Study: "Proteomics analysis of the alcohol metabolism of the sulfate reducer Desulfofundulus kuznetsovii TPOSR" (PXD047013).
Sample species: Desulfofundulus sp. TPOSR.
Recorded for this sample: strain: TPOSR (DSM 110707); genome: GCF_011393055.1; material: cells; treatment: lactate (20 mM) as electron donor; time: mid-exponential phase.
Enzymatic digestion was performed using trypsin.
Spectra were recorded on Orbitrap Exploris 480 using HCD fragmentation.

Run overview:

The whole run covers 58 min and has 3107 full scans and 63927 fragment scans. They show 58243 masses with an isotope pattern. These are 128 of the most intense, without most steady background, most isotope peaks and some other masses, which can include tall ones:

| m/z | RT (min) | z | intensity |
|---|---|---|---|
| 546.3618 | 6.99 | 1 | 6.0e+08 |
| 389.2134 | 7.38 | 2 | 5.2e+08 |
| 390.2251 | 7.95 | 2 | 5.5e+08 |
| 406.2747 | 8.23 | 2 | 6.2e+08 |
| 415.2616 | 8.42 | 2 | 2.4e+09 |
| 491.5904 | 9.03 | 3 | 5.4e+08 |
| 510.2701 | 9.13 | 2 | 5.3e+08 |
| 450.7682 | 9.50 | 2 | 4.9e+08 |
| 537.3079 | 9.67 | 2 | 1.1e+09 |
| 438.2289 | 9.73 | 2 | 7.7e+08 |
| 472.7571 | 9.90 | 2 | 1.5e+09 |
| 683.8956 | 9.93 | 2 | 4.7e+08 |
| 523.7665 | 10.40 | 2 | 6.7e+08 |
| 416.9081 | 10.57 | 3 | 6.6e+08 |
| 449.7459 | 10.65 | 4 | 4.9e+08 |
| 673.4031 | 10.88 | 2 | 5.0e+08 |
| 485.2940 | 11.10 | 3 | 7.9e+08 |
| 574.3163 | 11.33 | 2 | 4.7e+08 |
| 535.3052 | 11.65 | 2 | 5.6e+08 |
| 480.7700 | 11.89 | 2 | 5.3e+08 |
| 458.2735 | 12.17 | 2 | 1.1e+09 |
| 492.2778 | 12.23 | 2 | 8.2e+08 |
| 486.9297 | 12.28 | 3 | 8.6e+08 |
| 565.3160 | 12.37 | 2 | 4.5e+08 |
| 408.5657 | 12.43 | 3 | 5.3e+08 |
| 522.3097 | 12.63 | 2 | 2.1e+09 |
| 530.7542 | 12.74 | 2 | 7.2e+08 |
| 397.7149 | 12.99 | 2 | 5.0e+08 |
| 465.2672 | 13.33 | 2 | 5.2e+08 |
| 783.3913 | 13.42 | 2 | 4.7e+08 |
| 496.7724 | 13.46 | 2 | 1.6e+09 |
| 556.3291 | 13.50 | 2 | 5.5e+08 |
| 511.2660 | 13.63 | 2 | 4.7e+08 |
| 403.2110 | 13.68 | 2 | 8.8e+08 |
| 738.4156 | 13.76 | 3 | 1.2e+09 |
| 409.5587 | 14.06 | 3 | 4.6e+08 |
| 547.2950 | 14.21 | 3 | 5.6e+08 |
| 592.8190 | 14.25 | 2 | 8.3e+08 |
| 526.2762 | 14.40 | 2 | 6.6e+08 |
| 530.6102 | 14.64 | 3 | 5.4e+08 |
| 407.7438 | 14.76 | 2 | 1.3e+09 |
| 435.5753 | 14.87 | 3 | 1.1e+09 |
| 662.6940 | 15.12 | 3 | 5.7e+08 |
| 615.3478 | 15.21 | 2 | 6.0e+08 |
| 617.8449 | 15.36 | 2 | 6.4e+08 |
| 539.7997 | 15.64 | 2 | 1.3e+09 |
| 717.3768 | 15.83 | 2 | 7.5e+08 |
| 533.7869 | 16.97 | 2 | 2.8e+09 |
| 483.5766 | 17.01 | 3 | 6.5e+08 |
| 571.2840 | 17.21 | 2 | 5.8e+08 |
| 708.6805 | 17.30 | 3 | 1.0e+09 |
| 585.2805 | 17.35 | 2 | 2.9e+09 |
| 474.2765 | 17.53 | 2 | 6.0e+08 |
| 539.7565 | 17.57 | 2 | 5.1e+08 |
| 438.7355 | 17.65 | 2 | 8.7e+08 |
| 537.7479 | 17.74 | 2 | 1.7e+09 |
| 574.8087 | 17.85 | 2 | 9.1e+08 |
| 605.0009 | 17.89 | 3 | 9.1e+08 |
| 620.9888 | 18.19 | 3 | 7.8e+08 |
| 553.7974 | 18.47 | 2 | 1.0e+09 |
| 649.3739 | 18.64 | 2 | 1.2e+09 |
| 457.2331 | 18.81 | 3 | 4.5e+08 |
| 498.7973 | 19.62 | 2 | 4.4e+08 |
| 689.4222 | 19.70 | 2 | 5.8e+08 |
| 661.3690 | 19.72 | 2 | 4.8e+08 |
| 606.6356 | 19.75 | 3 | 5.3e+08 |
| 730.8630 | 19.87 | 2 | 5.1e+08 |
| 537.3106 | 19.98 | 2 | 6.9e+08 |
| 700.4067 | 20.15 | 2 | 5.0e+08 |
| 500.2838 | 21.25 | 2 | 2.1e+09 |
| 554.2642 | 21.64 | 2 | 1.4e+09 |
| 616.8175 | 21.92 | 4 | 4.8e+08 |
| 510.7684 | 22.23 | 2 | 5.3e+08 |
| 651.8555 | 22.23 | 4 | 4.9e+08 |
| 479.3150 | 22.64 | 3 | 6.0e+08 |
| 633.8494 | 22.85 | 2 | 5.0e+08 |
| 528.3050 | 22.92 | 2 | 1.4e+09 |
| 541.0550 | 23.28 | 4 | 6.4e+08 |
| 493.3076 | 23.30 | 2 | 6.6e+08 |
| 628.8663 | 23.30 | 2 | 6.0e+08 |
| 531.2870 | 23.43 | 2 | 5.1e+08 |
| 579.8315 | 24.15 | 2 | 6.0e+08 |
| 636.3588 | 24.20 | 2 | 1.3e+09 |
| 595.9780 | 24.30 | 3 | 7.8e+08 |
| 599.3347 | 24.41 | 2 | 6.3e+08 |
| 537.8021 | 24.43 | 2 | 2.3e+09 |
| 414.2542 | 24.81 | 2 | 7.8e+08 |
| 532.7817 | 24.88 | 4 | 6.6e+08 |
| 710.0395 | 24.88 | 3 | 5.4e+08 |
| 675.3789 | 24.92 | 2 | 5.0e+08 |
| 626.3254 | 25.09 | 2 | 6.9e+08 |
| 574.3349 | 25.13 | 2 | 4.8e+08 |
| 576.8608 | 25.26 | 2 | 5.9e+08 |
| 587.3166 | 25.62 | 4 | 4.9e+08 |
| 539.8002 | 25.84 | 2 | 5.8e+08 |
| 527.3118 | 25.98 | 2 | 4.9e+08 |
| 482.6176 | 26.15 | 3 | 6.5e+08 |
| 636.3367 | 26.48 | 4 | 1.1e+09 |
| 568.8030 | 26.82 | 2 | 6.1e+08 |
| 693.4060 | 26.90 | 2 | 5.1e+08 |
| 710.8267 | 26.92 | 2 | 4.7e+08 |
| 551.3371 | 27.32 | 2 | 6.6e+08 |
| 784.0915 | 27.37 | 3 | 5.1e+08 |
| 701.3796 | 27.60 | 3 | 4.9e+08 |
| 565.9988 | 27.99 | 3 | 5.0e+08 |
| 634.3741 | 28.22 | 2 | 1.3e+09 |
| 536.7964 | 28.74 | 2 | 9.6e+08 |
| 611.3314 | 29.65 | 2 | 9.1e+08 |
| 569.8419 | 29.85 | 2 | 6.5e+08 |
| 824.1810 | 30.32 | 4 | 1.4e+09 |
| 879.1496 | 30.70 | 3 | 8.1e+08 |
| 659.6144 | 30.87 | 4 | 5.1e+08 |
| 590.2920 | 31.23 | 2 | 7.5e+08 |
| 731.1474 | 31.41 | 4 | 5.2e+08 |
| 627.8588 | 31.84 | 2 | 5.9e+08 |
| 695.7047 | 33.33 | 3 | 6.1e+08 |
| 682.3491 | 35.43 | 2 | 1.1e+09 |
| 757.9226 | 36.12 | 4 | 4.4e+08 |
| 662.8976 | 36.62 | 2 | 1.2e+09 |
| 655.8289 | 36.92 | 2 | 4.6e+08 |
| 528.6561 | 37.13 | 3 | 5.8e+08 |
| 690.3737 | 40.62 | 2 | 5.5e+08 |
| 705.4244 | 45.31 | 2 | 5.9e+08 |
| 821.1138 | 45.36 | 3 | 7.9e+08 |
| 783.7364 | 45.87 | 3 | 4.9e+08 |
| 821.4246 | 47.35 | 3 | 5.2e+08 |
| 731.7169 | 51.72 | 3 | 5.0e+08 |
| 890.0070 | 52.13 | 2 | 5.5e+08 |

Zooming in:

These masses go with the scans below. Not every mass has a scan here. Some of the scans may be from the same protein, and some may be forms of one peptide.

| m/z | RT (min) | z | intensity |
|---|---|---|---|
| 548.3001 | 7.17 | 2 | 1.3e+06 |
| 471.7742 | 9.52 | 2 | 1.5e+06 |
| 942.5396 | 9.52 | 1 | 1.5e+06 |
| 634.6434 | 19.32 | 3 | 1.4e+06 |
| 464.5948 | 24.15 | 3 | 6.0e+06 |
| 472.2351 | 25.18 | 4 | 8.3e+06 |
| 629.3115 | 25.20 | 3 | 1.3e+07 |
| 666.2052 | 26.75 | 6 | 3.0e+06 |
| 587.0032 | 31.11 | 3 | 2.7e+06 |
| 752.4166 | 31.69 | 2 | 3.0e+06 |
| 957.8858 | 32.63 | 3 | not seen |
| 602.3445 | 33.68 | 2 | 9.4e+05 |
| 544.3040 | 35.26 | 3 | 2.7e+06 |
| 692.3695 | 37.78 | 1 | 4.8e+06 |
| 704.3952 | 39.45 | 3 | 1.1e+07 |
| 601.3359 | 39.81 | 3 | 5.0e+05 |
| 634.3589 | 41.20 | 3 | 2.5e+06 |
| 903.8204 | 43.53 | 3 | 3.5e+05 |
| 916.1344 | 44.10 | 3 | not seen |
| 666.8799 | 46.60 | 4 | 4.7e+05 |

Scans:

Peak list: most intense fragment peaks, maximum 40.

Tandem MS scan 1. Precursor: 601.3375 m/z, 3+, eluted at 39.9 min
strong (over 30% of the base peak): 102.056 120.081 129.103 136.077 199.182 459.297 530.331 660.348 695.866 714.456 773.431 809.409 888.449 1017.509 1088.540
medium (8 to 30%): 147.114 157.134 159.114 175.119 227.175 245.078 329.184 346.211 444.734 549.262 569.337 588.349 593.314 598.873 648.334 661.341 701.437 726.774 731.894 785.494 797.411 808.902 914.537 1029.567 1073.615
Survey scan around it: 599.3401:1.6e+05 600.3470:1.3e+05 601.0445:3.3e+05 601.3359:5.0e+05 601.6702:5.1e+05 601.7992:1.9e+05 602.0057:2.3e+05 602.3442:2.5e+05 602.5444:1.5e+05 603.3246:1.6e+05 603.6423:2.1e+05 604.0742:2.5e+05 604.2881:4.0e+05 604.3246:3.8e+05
Assignments: y1 +K 147.114, y3 +QA 346.211, y4 +L 459.297, y5 +A 530.331, y7 +IA 714.456, y8 +A 785.494, y9 +E 914.537, y10 +D 1029.567, b5 660.348, b6 +L 773.431, b7 +D 888.449, b7^2+ 444.734, b8 +E 1017.509, b9 +A 1088.540, y1-H2O 129.103, y3-NH3 329.184, internal DE 245.078, immonium E 102.056, immonium F 120.081
Best hit: FRVEQLDEAIAALQAK
Confidence: near certain, 99%
Protein: ACT domain-containing protein (GFC01_01510, A0A6N7INR4, Desulfofundulus thermobenzoicus)

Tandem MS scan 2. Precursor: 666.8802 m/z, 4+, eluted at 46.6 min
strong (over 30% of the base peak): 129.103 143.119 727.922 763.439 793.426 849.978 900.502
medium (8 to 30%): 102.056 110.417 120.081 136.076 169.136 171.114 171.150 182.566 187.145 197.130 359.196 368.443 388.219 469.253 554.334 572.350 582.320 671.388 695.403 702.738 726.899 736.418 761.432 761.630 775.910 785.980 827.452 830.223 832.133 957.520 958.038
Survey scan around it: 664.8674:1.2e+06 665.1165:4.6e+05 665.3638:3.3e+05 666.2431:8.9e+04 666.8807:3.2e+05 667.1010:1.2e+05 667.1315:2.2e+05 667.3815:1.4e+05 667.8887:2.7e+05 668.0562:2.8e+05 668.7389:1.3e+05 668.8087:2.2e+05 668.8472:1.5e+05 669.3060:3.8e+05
Assignments: y4 388.219, y6 +LA 572.350, y13^2+ 671.388, y15^2+ +DE 793.426, y16^2+ +L 849.978, y17^2+ +T 900.502, y24^3+ 832.133, b2 +GL 171.114, b6 582.320, y1-H2O 129.103, y6-H2O 554.334, y14-H2O^2+ 726.899, a2 143.119, internal PV-CO 169.136, internal PV 197.130, immonium E 102.056
Best hit: GLPVNTGILTLDEAEAELKKLAPSGK
Confidence: very likely, 90%
Protein: Energy-coupling factor transporter ATP-binding protein EcfA2 (SAMN02745219_01695, A0A1M6GAQ0, Desulfofundulus thermosubterraneus)

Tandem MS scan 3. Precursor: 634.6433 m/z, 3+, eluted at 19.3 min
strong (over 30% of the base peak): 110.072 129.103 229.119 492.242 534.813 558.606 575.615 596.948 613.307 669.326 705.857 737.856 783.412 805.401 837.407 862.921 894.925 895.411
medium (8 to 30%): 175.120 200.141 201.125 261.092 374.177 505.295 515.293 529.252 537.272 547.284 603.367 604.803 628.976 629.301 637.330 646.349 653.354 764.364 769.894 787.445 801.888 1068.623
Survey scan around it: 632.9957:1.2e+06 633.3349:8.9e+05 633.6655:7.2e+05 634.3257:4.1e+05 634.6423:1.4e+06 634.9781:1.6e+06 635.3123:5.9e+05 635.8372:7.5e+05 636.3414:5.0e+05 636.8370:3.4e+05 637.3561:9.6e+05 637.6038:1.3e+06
Assignments: y8^2+ 547.284, y9^2+ +D 604.803, y10^2+ +E 669.326, y11^2+ +H 737.856, y12^2+ +Q 801.888, y13^2+ +A 837.407, y13^3+ 558.606, y14^2+ +D 894.925, y14^3+ 596.948, b2 +ID 229.119, y8-CH4SO^2+ 515.293, y10-CH4SO^2+ 637.330, y11-CH4SO^2+ 705.857, y13-CH4SO^2+ 805.401, y14-CH4SO^2+ 862.921, a2 201.125, parent-CH4SO^3+ 613.307, parent-NH3^3+ 628.976, immonium H 110.072
Best hit: IDAQHEDAFRFM(ox)HRI
Confidence: near certain, 99%
Protein: UPF0237 protein SAMN02745219_00113 (SAMN02745219_00113, A0A1M6AEG9, Desulfofundulus thermosubterraneus)

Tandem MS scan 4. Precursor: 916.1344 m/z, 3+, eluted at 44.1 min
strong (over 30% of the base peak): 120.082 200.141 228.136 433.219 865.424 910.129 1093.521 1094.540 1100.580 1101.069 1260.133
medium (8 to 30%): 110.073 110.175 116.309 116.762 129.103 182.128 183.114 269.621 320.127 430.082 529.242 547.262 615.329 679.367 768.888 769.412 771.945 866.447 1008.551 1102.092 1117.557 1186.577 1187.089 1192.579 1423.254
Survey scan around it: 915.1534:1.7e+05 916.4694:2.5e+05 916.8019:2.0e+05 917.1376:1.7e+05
Assignments: y7 865.424, y7^2+ 433.219, y9 +PM 1093.521, y10 +V 1192.579, y20^2+ 1100.580, y22^2+ +GD 1186.577, y23^2+ +F 1260.133, b2 +QV 228.136, b5 +FGD 547.262, b5-H2O 529.242, b15-H2O^2+ 768.888, a2 200.141, parent-H2O^3+ 910.129, internal FGD 320.127, immonium F 120.082, y22^2+ isotope 1187.089
Best hit: QVFGDPEGLRAVGLDVPMPGELMYR
Confidence: very likely, 90%
Protein: Energy-coupling factor transporter ATP-binding protein EcfA2 (SAMN02745219_01695, A0A1M6GAQ0, Desulfofundulus thermosubterraneus)

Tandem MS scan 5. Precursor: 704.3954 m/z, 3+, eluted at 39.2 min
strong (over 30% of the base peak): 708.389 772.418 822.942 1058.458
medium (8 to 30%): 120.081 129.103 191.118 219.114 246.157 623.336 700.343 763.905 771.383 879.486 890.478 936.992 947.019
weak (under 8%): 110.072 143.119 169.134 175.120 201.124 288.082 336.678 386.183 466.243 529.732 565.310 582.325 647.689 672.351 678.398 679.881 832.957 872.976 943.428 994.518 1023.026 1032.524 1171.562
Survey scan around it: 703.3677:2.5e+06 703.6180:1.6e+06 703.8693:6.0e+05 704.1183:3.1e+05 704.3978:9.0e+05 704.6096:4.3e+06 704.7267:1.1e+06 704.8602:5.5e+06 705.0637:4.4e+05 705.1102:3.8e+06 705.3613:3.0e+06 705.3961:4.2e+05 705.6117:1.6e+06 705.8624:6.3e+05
Assignments: y9 1032.524, y16^2+ 872.976, y18^3+ +PV 647.689, b6 582.325, y1-H2O 129.103, a2 143.119
Best hit: GLPVNTGILTLDEAEAELKK
Confidence: toss-up, 60%
Protein: Energy-coupling factor transporter ATP-binding protein EcfA2 (SAMN02745219_01695, A0A1M6GAQ0, Desulfofundulus thermosubterraneus), if the peptide is right
Likely interfering peptide: TFHTGGVAGDDITQGLPRVEELFEAR (4+), giving y1 175.120, y2 246.157, b3 386.183, b7 700.343, b8 771.383, b10 943.428, b11 1058.458

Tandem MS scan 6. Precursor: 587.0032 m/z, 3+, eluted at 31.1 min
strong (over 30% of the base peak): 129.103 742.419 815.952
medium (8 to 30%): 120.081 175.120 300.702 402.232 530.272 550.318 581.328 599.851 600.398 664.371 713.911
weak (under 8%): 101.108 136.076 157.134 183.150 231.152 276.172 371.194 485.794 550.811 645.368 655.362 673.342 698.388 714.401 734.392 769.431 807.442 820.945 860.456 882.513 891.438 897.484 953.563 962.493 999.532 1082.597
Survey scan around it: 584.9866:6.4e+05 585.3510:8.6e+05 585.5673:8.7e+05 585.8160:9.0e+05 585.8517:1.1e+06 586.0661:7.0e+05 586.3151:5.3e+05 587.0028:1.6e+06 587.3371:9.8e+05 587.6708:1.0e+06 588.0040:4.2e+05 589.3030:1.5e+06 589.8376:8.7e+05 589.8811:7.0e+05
Assignments: y1 +R 175.120, y5 600.398, y5^2+ 300.702, y9^2+ 485.794, y10^2+ +E 550.318, y11^2+ +V 599.851, y12^2+ +E 664.371, y13^2+ +V 713.911, y14^2+ +G 742.419, y15^2+ +F 815.952, b2 +KF 276.172, b8 860.456, y7-NH3 769.431, y8-NH3 882.513, y9-NH3 953.563, y10-NH3 1082.597, y12-H2O^2+ 655.362, y15-NH3^2+ 807.442, a1 101.108, parent-NH3^3+ 581.328, internal ALAD 371.194, immonium F 120.081
Best hit: KFGVEVEALADGLRVR
Confidence: near certain, 99%
Protein: 3-phosphoshikimate 1-carboxyvinyltransferase (aroA, A0A1M6HH97, Desulfofundulus thermosubterraneus)

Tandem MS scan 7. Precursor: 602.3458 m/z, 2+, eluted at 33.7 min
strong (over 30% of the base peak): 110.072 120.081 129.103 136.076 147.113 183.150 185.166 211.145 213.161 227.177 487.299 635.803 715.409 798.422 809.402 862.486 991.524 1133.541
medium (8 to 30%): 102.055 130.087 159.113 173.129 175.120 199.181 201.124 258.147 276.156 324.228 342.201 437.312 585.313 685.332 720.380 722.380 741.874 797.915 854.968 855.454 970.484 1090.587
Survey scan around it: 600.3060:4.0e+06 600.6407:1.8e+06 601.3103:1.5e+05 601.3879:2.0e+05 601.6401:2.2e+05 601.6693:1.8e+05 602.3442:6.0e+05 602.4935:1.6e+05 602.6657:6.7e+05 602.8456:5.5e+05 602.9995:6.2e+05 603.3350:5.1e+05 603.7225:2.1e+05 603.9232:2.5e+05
Assignments: y1 +R 175.120, y4 +LQA 487.299, y6 +ID 715.409, y7 +F 862.486, y8 +E 991.524, y9 +V 1090.587, b2 +LV 213.161, b3 +E 342.201, a2 185.166, immonium E 102.055, immonium F 120.081
Best hit: LVEFIDLQAR
Confidence: near certain, 99%
Protein: N(4)-bis(aminopropyl)spermidine synthase (bpsA, A0A1M6B2Q3, Desulfofundulus thermosubterraneus)

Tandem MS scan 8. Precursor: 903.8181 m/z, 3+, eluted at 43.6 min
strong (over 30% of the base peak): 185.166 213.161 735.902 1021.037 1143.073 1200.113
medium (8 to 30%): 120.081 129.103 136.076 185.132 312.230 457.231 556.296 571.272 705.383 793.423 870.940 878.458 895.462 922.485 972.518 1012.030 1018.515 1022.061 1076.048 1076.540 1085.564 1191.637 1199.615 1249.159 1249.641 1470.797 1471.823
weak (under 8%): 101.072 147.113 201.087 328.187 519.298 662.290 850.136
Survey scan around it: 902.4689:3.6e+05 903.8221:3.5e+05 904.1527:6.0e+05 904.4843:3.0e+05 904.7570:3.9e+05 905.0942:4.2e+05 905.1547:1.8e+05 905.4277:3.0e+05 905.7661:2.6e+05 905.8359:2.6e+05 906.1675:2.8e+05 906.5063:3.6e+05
Assignments: y1 +K 147.113, y4 +QML 519.298, y5 +W 705.383, y12 1470.797, y12^2+ 735.902, y13^2+ +D 793.423, y15^2+ +GL 878.458, y17^2+ +TS 972.518, y18^2+ +P 1021.037, y19^2+ +E 1085.564, y20^2+ +D 1143.073, y21^2+ +L 1199.615, y22^2+ +V 1249.159, b2 +VL 213.161, b3 +V 312.230, y1-H2O 129.103, y18-H2O^2+ 1012.030, y19-H2O^2+ 1076.540, a2 185.166, internal VLD 328.187, internal VLDE 457.231, internal PTSGLD 571.272, immonium Q 101.072, y21^2+ isotope 1200.113
Best hit: VLVLDEPTSGLDPAAREQIWQMLK
Confidence: near certain, 99%
Protein: Energy-coupling factor transporter ATP-binding protein EcfA2 (SAMN02745219_01695, A0A1M6GAQ0, Desulfofundulus thermosubterraneus)

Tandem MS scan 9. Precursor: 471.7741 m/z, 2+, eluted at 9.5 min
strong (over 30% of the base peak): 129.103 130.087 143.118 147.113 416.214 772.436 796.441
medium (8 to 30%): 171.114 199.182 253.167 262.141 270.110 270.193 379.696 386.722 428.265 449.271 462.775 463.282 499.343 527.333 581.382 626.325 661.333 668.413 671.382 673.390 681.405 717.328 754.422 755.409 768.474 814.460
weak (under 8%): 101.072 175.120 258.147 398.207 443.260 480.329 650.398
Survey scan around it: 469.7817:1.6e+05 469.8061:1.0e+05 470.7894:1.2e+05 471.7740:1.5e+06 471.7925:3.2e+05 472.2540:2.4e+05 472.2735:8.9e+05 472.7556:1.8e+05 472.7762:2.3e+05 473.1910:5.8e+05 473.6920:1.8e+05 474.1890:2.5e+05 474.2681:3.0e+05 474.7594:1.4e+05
Assignments: y1 +K 147.113, y2 +D 262.141, y4 +PG 416.214, y5^2+ +V 258.147, y6 +R 671.382, y7 +T 772.436, y7^2+ 386.722, y8^2+ +I 443.260, b2 +GI 171.114, b4 +TR 428.265, b5 +V 527.333, b7 +PG 681.405, b8 +D 796.441, y1-H2O 129.103, y1-NH3 130.087, y4-H2O 398.207, y7-H2O 754.422, y7-NH3 755.409, a2 143.118, parent-H2O^2+ 462.775, internal PGD 270.110
Best hit: GITRVPGDK
Confidence: near certain, 99%
Protein: 3-phosphoshikimate 1-carboxyvinyltransferase (aroA, A0A1M6HH97, Desulfofundulus thermosubterraneus)

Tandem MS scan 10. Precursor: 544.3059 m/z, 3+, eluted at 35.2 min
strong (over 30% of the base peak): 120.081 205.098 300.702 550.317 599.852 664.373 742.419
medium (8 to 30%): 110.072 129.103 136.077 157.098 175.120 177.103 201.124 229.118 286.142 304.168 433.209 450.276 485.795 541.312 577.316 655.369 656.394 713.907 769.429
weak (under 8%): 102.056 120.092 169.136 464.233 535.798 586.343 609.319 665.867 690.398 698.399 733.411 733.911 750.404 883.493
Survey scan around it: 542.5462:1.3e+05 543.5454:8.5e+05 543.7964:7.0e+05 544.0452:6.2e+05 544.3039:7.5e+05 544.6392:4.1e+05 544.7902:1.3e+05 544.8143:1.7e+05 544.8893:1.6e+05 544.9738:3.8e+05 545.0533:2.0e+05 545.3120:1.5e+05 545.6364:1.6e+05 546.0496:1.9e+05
Compared with scan 6, this peptide measures about 128.09 Da lighter. Shared peaks include that scan's y1, y5^2+, y9^2+, y10^2+, y11^2+, y12^2+, y13^2+ and y14^2+.
Assignments: y1 +R 175.120, y5^2+ 300.702, y8^2+ +LAD 450.276, y9^2+ +A 485.795, y10^2+ +E 550.317, y11^2+ +V 599.852, y12^2+ +E 664.373, y13^2+ +V 713.907, y14^2+ +G 742.419, b2 +FG 205.098, b3 +V 304.168, b4 +E 433.209, y6-NH3 698.399, y7-NH3 769.429, y10-H2O^2+ 541.312, y12-H2O^2+ 655.369, y14-H2O^2+ 733.411, y14-NH3^2+ 733.911, a2 177.103, internal GV-CO 129.103, internal GV 157.098, internal VE-CO 201.124, internal VE 229.118, internal GVE 286.142, immonium E 102.056, immonium F 120.081
Best hit: FGVEVEALADGLRVR
Confidence: near certain, 99%
Protein: 3-phosphoshikimate 1-carboxyvinyltransferase (aroA, A0A1M6HH97, Desulfofundulus thermosubterraneus)

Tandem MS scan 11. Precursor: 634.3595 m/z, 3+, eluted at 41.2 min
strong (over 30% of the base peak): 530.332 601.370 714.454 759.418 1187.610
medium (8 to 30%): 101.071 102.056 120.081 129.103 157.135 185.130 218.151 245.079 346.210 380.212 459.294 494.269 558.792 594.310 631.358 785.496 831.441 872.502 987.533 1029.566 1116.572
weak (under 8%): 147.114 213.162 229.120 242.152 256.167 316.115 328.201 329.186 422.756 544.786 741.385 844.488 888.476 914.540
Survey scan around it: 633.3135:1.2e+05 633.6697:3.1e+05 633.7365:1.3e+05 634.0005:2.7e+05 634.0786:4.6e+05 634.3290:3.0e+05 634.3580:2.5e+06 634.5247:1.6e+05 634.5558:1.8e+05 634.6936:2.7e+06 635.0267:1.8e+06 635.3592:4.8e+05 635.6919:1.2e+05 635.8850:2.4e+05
Relative to scan 1, the neutral mass is about 99.07 Da heavier. Shared peaks include scan 1's y1, y3, y4, y5, y7, y8, y9 and y10. Shifted by that mass, divided by the ion's charge: scan 1's b5 to 759.418 (b6 here), b6 to 872.502 (b7 here), b7 to 987.533 (b8 here), b7^2+ to 494.269 (b8^2+ here), b8 to 1116.572 (b9 here).
Assignments: y1 +K 147.114, y2 +A 218.151, y3 +Q 346.210, y4 +L 459.294, y5 +A 530.332, y6 +A 601.370, y7 +I 714.454, y8 +A 785.496, y9 +E 914.540, y10 +D 1029.566, b5 631.358, b6 +Q 759.418, b6^2+ 380.212, b7 +L 872.502, b8 +D 987.533, b8^2+ 494.269, b9 +E 1116.572, b9^2+ 558.792, b10 +A 1187.610, b10^2+ 594.310, y1-H2O 129.103, y3-H2O 328.201, y3-NH3 329.186, internal AI-CO 157.135, internal AI 185.130, internal VE 229.120, internal QL 242.152, internal DE 245.079, internal AIA 256.167, internal DEA 316.115, immonium Q 101.071, immonium E 102.056, immonium F 120.081
Best hit: VFRVEQLDEAIAALQAK
Confidence: near certain, 99%
Protein: ACT domain-containing protein (GFC01_01510, A0A6N7INR4, Desulfofundulus thermobenzoicus)

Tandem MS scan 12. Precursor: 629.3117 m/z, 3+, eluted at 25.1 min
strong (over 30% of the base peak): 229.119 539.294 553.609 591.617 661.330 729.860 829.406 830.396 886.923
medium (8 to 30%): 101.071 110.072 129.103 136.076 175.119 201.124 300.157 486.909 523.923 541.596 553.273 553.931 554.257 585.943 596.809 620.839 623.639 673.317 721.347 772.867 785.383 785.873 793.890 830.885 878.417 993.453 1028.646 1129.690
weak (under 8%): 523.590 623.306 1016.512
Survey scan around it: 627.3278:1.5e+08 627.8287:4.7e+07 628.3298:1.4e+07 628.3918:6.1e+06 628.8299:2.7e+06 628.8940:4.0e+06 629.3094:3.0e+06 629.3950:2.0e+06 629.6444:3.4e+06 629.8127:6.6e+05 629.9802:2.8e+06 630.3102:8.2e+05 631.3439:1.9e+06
Relative to scan 3, this peptide measures about 15.99 Da lighter. Shared peaks include scan 3's b2. Moved by the same mass, divided by the ion's charge: scan 3's y8^2+ to 539.294, y9^2+ to 596.809, y10^2+ to 661.330, y11^2+ to 729.860, y12^2+ to 793.890.
Assignments: y8^2+ 539.294, y9^2+ +D 596.809, y10^2+ +E 661.330, y11^2+ +H 729.860, y12^2+ +Q 793.890, y13^2+ +A 829.406, y13^3+ 553.273, y14^2+ +D 886.923, y14^3+ 591.617, b2 +ID 229.119, b3 +A 300.157, y11-NH3^2+ 721.347, y12-NH3^2+ 785.383, a2 201.124, parent-H2O^3+ 623.306, parent-NH3^3+ 623.639, immonium Q 101.071, immonium H 110.072, y13^3+ isotope 553.609
Best hit: IDAQHEDAFRFMHRI
Confidence: near certain, 99%
Protein: UPF0237 protein SAMN02745219_00113 (SAMN02745219_00113, A0A1M6AEG9, Desulfofundulus thermosubterraneus)

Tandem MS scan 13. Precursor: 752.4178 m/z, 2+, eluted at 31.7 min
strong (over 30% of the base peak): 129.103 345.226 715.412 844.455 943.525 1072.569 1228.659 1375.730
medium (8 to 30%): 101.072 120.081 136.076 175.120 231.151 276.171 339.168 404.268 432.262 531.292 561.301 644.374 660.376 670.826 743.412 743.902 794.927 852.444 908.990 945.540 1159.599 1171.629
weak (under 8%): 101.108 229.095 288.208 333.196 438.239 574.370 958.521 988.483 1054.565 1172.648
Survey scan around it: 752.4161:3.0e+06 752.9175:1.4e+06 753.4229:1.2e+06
Compared with scan 6, this peptide measures about 255.17 Da lighter. The peaks in common include that scan's b2 and y1. Moved by the same mass: scan 6's y5 to 345.226 (y3 here).
Assignments: y1 +R 175.120, y2 +L 288.208, y3 +G 345.226, y5 +AD 531.292, y6 +L 644.374, y7 +A 715.412, y8 +E 844.455, y9 +V 943.525, y10 +E 1072.569, y11 +V 1171.629, y12 +G 1228.659, y13 +F 1375.730, b2 +KF 276.171, b3 +G 333.196, b4 +V 432.262, b5 +E 561.301, b6 +V 660.376, b11 1159.599, y10-H2O 1054.565, a1 101.108, a4 404.268, parent-H2O^2+ 743.412, parent-NH3^2+ 743.902, immonium F 120.081
Best hit: KFGVEVEALADGLR
Confidence: near certain, 99%
Protein: 3-phosphoshikimate 1-carboxyvinyltransferase (aroA, A0A1M6HH97, Desulfofundulus thermosubterraneus)

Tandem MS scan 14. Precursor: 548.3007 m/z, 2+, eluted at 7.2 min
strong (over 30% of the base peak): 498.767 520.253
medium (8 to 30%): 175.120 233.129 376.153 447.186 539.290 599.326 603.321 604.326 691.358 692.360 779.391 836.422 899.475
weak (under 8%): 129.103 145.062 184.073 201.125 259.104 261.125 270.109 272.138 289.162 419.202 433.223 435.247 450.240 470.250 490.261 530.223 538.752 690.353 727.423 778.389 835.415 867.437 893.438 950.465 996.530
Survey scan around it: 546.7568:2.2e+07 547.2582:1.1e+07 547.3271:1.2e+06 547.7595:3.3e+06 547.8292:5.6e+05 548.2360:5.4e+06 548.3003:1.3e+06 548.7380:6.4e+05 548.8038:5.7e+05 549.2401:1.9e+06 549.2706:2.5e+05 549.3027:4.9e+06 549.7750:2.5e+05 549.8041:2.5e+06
Assignments: y1 +R 175.120, y5 599.326, y6 +K 727.423, y8 +GD 899.475, y8^2+ 450.240, y9 +P 996.530, y9^2+ 498.767, parent-H2O^2+ 539.290, internal PGD 270.109
Best hit: VPGDKSISHR
Confidence: near certain, 99%
Protein: 3-phosphoshikimate 1-carboxyvinyltransferase (aroA, A0A1M6HH97, Desulfofundulus thermosubterraneus)

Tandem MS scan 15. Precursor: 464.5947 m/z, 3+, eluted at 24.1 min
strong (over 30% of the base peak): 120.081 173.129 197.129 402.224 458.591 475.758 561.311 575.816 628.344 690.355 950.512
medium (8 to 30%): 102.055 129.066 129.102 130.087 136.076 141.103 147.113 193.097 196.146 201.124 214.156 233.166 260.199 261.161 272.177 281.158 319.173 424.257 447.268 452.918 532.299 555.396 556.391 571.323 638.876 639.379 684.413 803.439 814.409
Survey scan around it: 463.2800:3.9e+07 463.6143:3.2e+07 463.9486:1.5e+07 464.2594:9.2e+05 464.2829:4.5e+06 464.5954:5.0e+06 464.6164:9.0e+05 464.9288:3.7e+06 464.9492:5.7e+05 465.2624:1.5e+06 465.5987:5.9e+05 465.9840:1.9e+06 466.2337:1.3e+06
Assignments: no ion series assigned
Best hit: unassigned

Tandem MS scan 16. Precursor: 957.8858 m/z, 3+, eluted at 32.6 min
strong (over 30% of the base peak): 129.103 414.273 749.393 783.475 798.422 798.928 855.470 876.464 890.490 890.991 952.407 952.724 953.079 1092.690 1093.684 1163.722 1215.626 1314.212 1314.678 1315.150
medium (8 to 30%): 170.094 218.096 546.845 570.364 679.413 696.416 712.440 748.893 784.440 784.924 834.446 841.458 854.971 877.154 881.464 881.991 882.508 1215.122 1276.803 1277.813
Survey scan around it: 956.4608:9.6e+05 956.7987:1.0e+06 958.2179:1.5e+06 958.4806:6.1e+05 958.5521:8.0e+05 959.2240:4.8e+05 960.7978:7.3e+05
Assignments: y4 414.273, y6 +GV 570.364, y8 +AA 712.440, y9 +A 783.475, y12 +PLV 1092.690, y12^2+ 546.845, y13 +A 1163.722, y14 +L 1276.803, b15^2+ 748.893, b16^2+ +V 798.422, b17^2+ +L 854.971, b18^2+ +A 890.490, y1-H2O 129.103, b15^2+ isotope 749.393, b16^2+ isotope 798.928, b17^2+ isotope 855.470, b18^2+ isotope 890.991, y14 isotope 1277.813
Best hit: VDKHSTGGVGDKTTLVLAPLVAAAGVPVAK
Confidence: very likely, 90%
Protein: Pyrimidine-nucleoside phosphorylase (GFC01_07255, A0A6N7ISH9, Desulfofundulus thermobenzoicus)

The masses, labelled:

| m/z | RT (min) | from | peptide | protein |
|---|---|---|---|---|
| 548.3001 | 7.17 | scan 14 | VPGDKSISHR | aroA |
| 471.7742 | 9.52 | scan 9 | GITRVPGDK | aroA |
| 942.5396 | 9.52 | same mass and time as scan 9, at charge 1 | GITRVPGDK | aroA |
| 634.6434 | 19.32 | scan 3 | IDAQHEDAFRFM(ox)HRI | UPF0237 protein SAMN02745219_00113 (A0A1M6AEG9) |
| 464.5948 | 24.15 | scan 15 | not assigned | - |
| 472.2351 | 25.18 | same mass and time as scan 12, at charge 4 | IDAQHEDAFRFMHRI | UPF0237 protein SAMN02745219_00113 (A0A1M6AEG9) |
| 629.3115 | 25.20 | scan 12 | IDAQHEDAFRFMHRI | UPF0237 protein SAMN02745219_00113 (A0A1M6AEG9) |
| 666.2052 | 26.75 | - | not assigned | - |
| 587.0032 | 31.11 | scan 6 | KFGVEVEALADGLRVR | aroA |
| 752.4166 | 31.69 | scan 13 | KFGVEVEALADGLR | aroA |
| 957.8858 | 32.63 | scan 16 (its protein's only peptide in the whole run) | VDKHSTGGVGDKTTLVLAPLVAAAGVPVAK | Pyrimidine-nucleoside phosphorylase (A0A6N7ISH9) (rests on one peptide) |
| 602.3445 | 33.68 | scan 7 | LVEFIDLQAR | bpsA |
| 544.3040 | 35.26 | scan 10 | FGVEVEALADGLRVR | aroA |
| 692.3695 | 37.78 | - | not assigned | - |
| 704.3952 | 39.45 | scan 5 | GLPVNTGILTLDEAEAELKK (uncertain) | Energy-coupling factor transporter ATP-binding protein EcfA2 (A0A1M6GAQ0), if the peptide is right |
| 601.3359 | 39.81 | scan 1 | FRVEQLDEAIAALQAK | ACT domain-containing protein (A0A6N7INR4) |
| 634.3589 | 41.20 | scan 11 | VFRVEQLDEAIAALQAK | ACT domain-containing protein (A0A6N7INR4) |
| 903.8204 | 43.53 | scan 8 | VLVLDEPTSGLDPAAREQIWQMLK | Energy-coupling factor transporter ATP-binding protein EcfA2 (A0A1M6GAQ0) |
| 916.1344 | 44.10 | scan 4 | QVFGDPEGLRAVGLDVPMPGELMYR | Energy-coupling factor transporter ATP-binding protein EcfA2 (A0A1M6GAQ0) |
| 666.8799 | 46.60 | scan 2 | GLPVNTGILTLDEAEAELKKLAPSGK | Energy-coupling factor transporter ATP-binding protein EcfA2 (A0A1M6GAQ0) |

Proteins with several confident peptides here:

- Scans 1 and 11: 2 peptides of ACT domain-containing protein (GFC01_01510, A0A6N7INR4, Desulfofundulus thermobenzoicus). These scans cover residues 114-130 of its 143 residues.
- Scans 2, 4 and 8: 3 peptides of Energy-coupling factor transporter ATP-binding protein EcfA2 (SAMN02745219_01695, A0A1M6GAQ0, Desulfofundulus thermosubterraneus). These scans cover residues 163-186, 228-252 and 257-282 of its 287 residues. Scan 5 may belong here too.
- Scans 6, 9, 10, 13 and 14: 5 peptides of 3-phosphoshikimate 1-carboxyvinyltransferase (aroA, A0A1M6HH97, Desulfofundulus thermosubterraneus). These scans cover residues 13-26 and 357-372 of its 430 residues.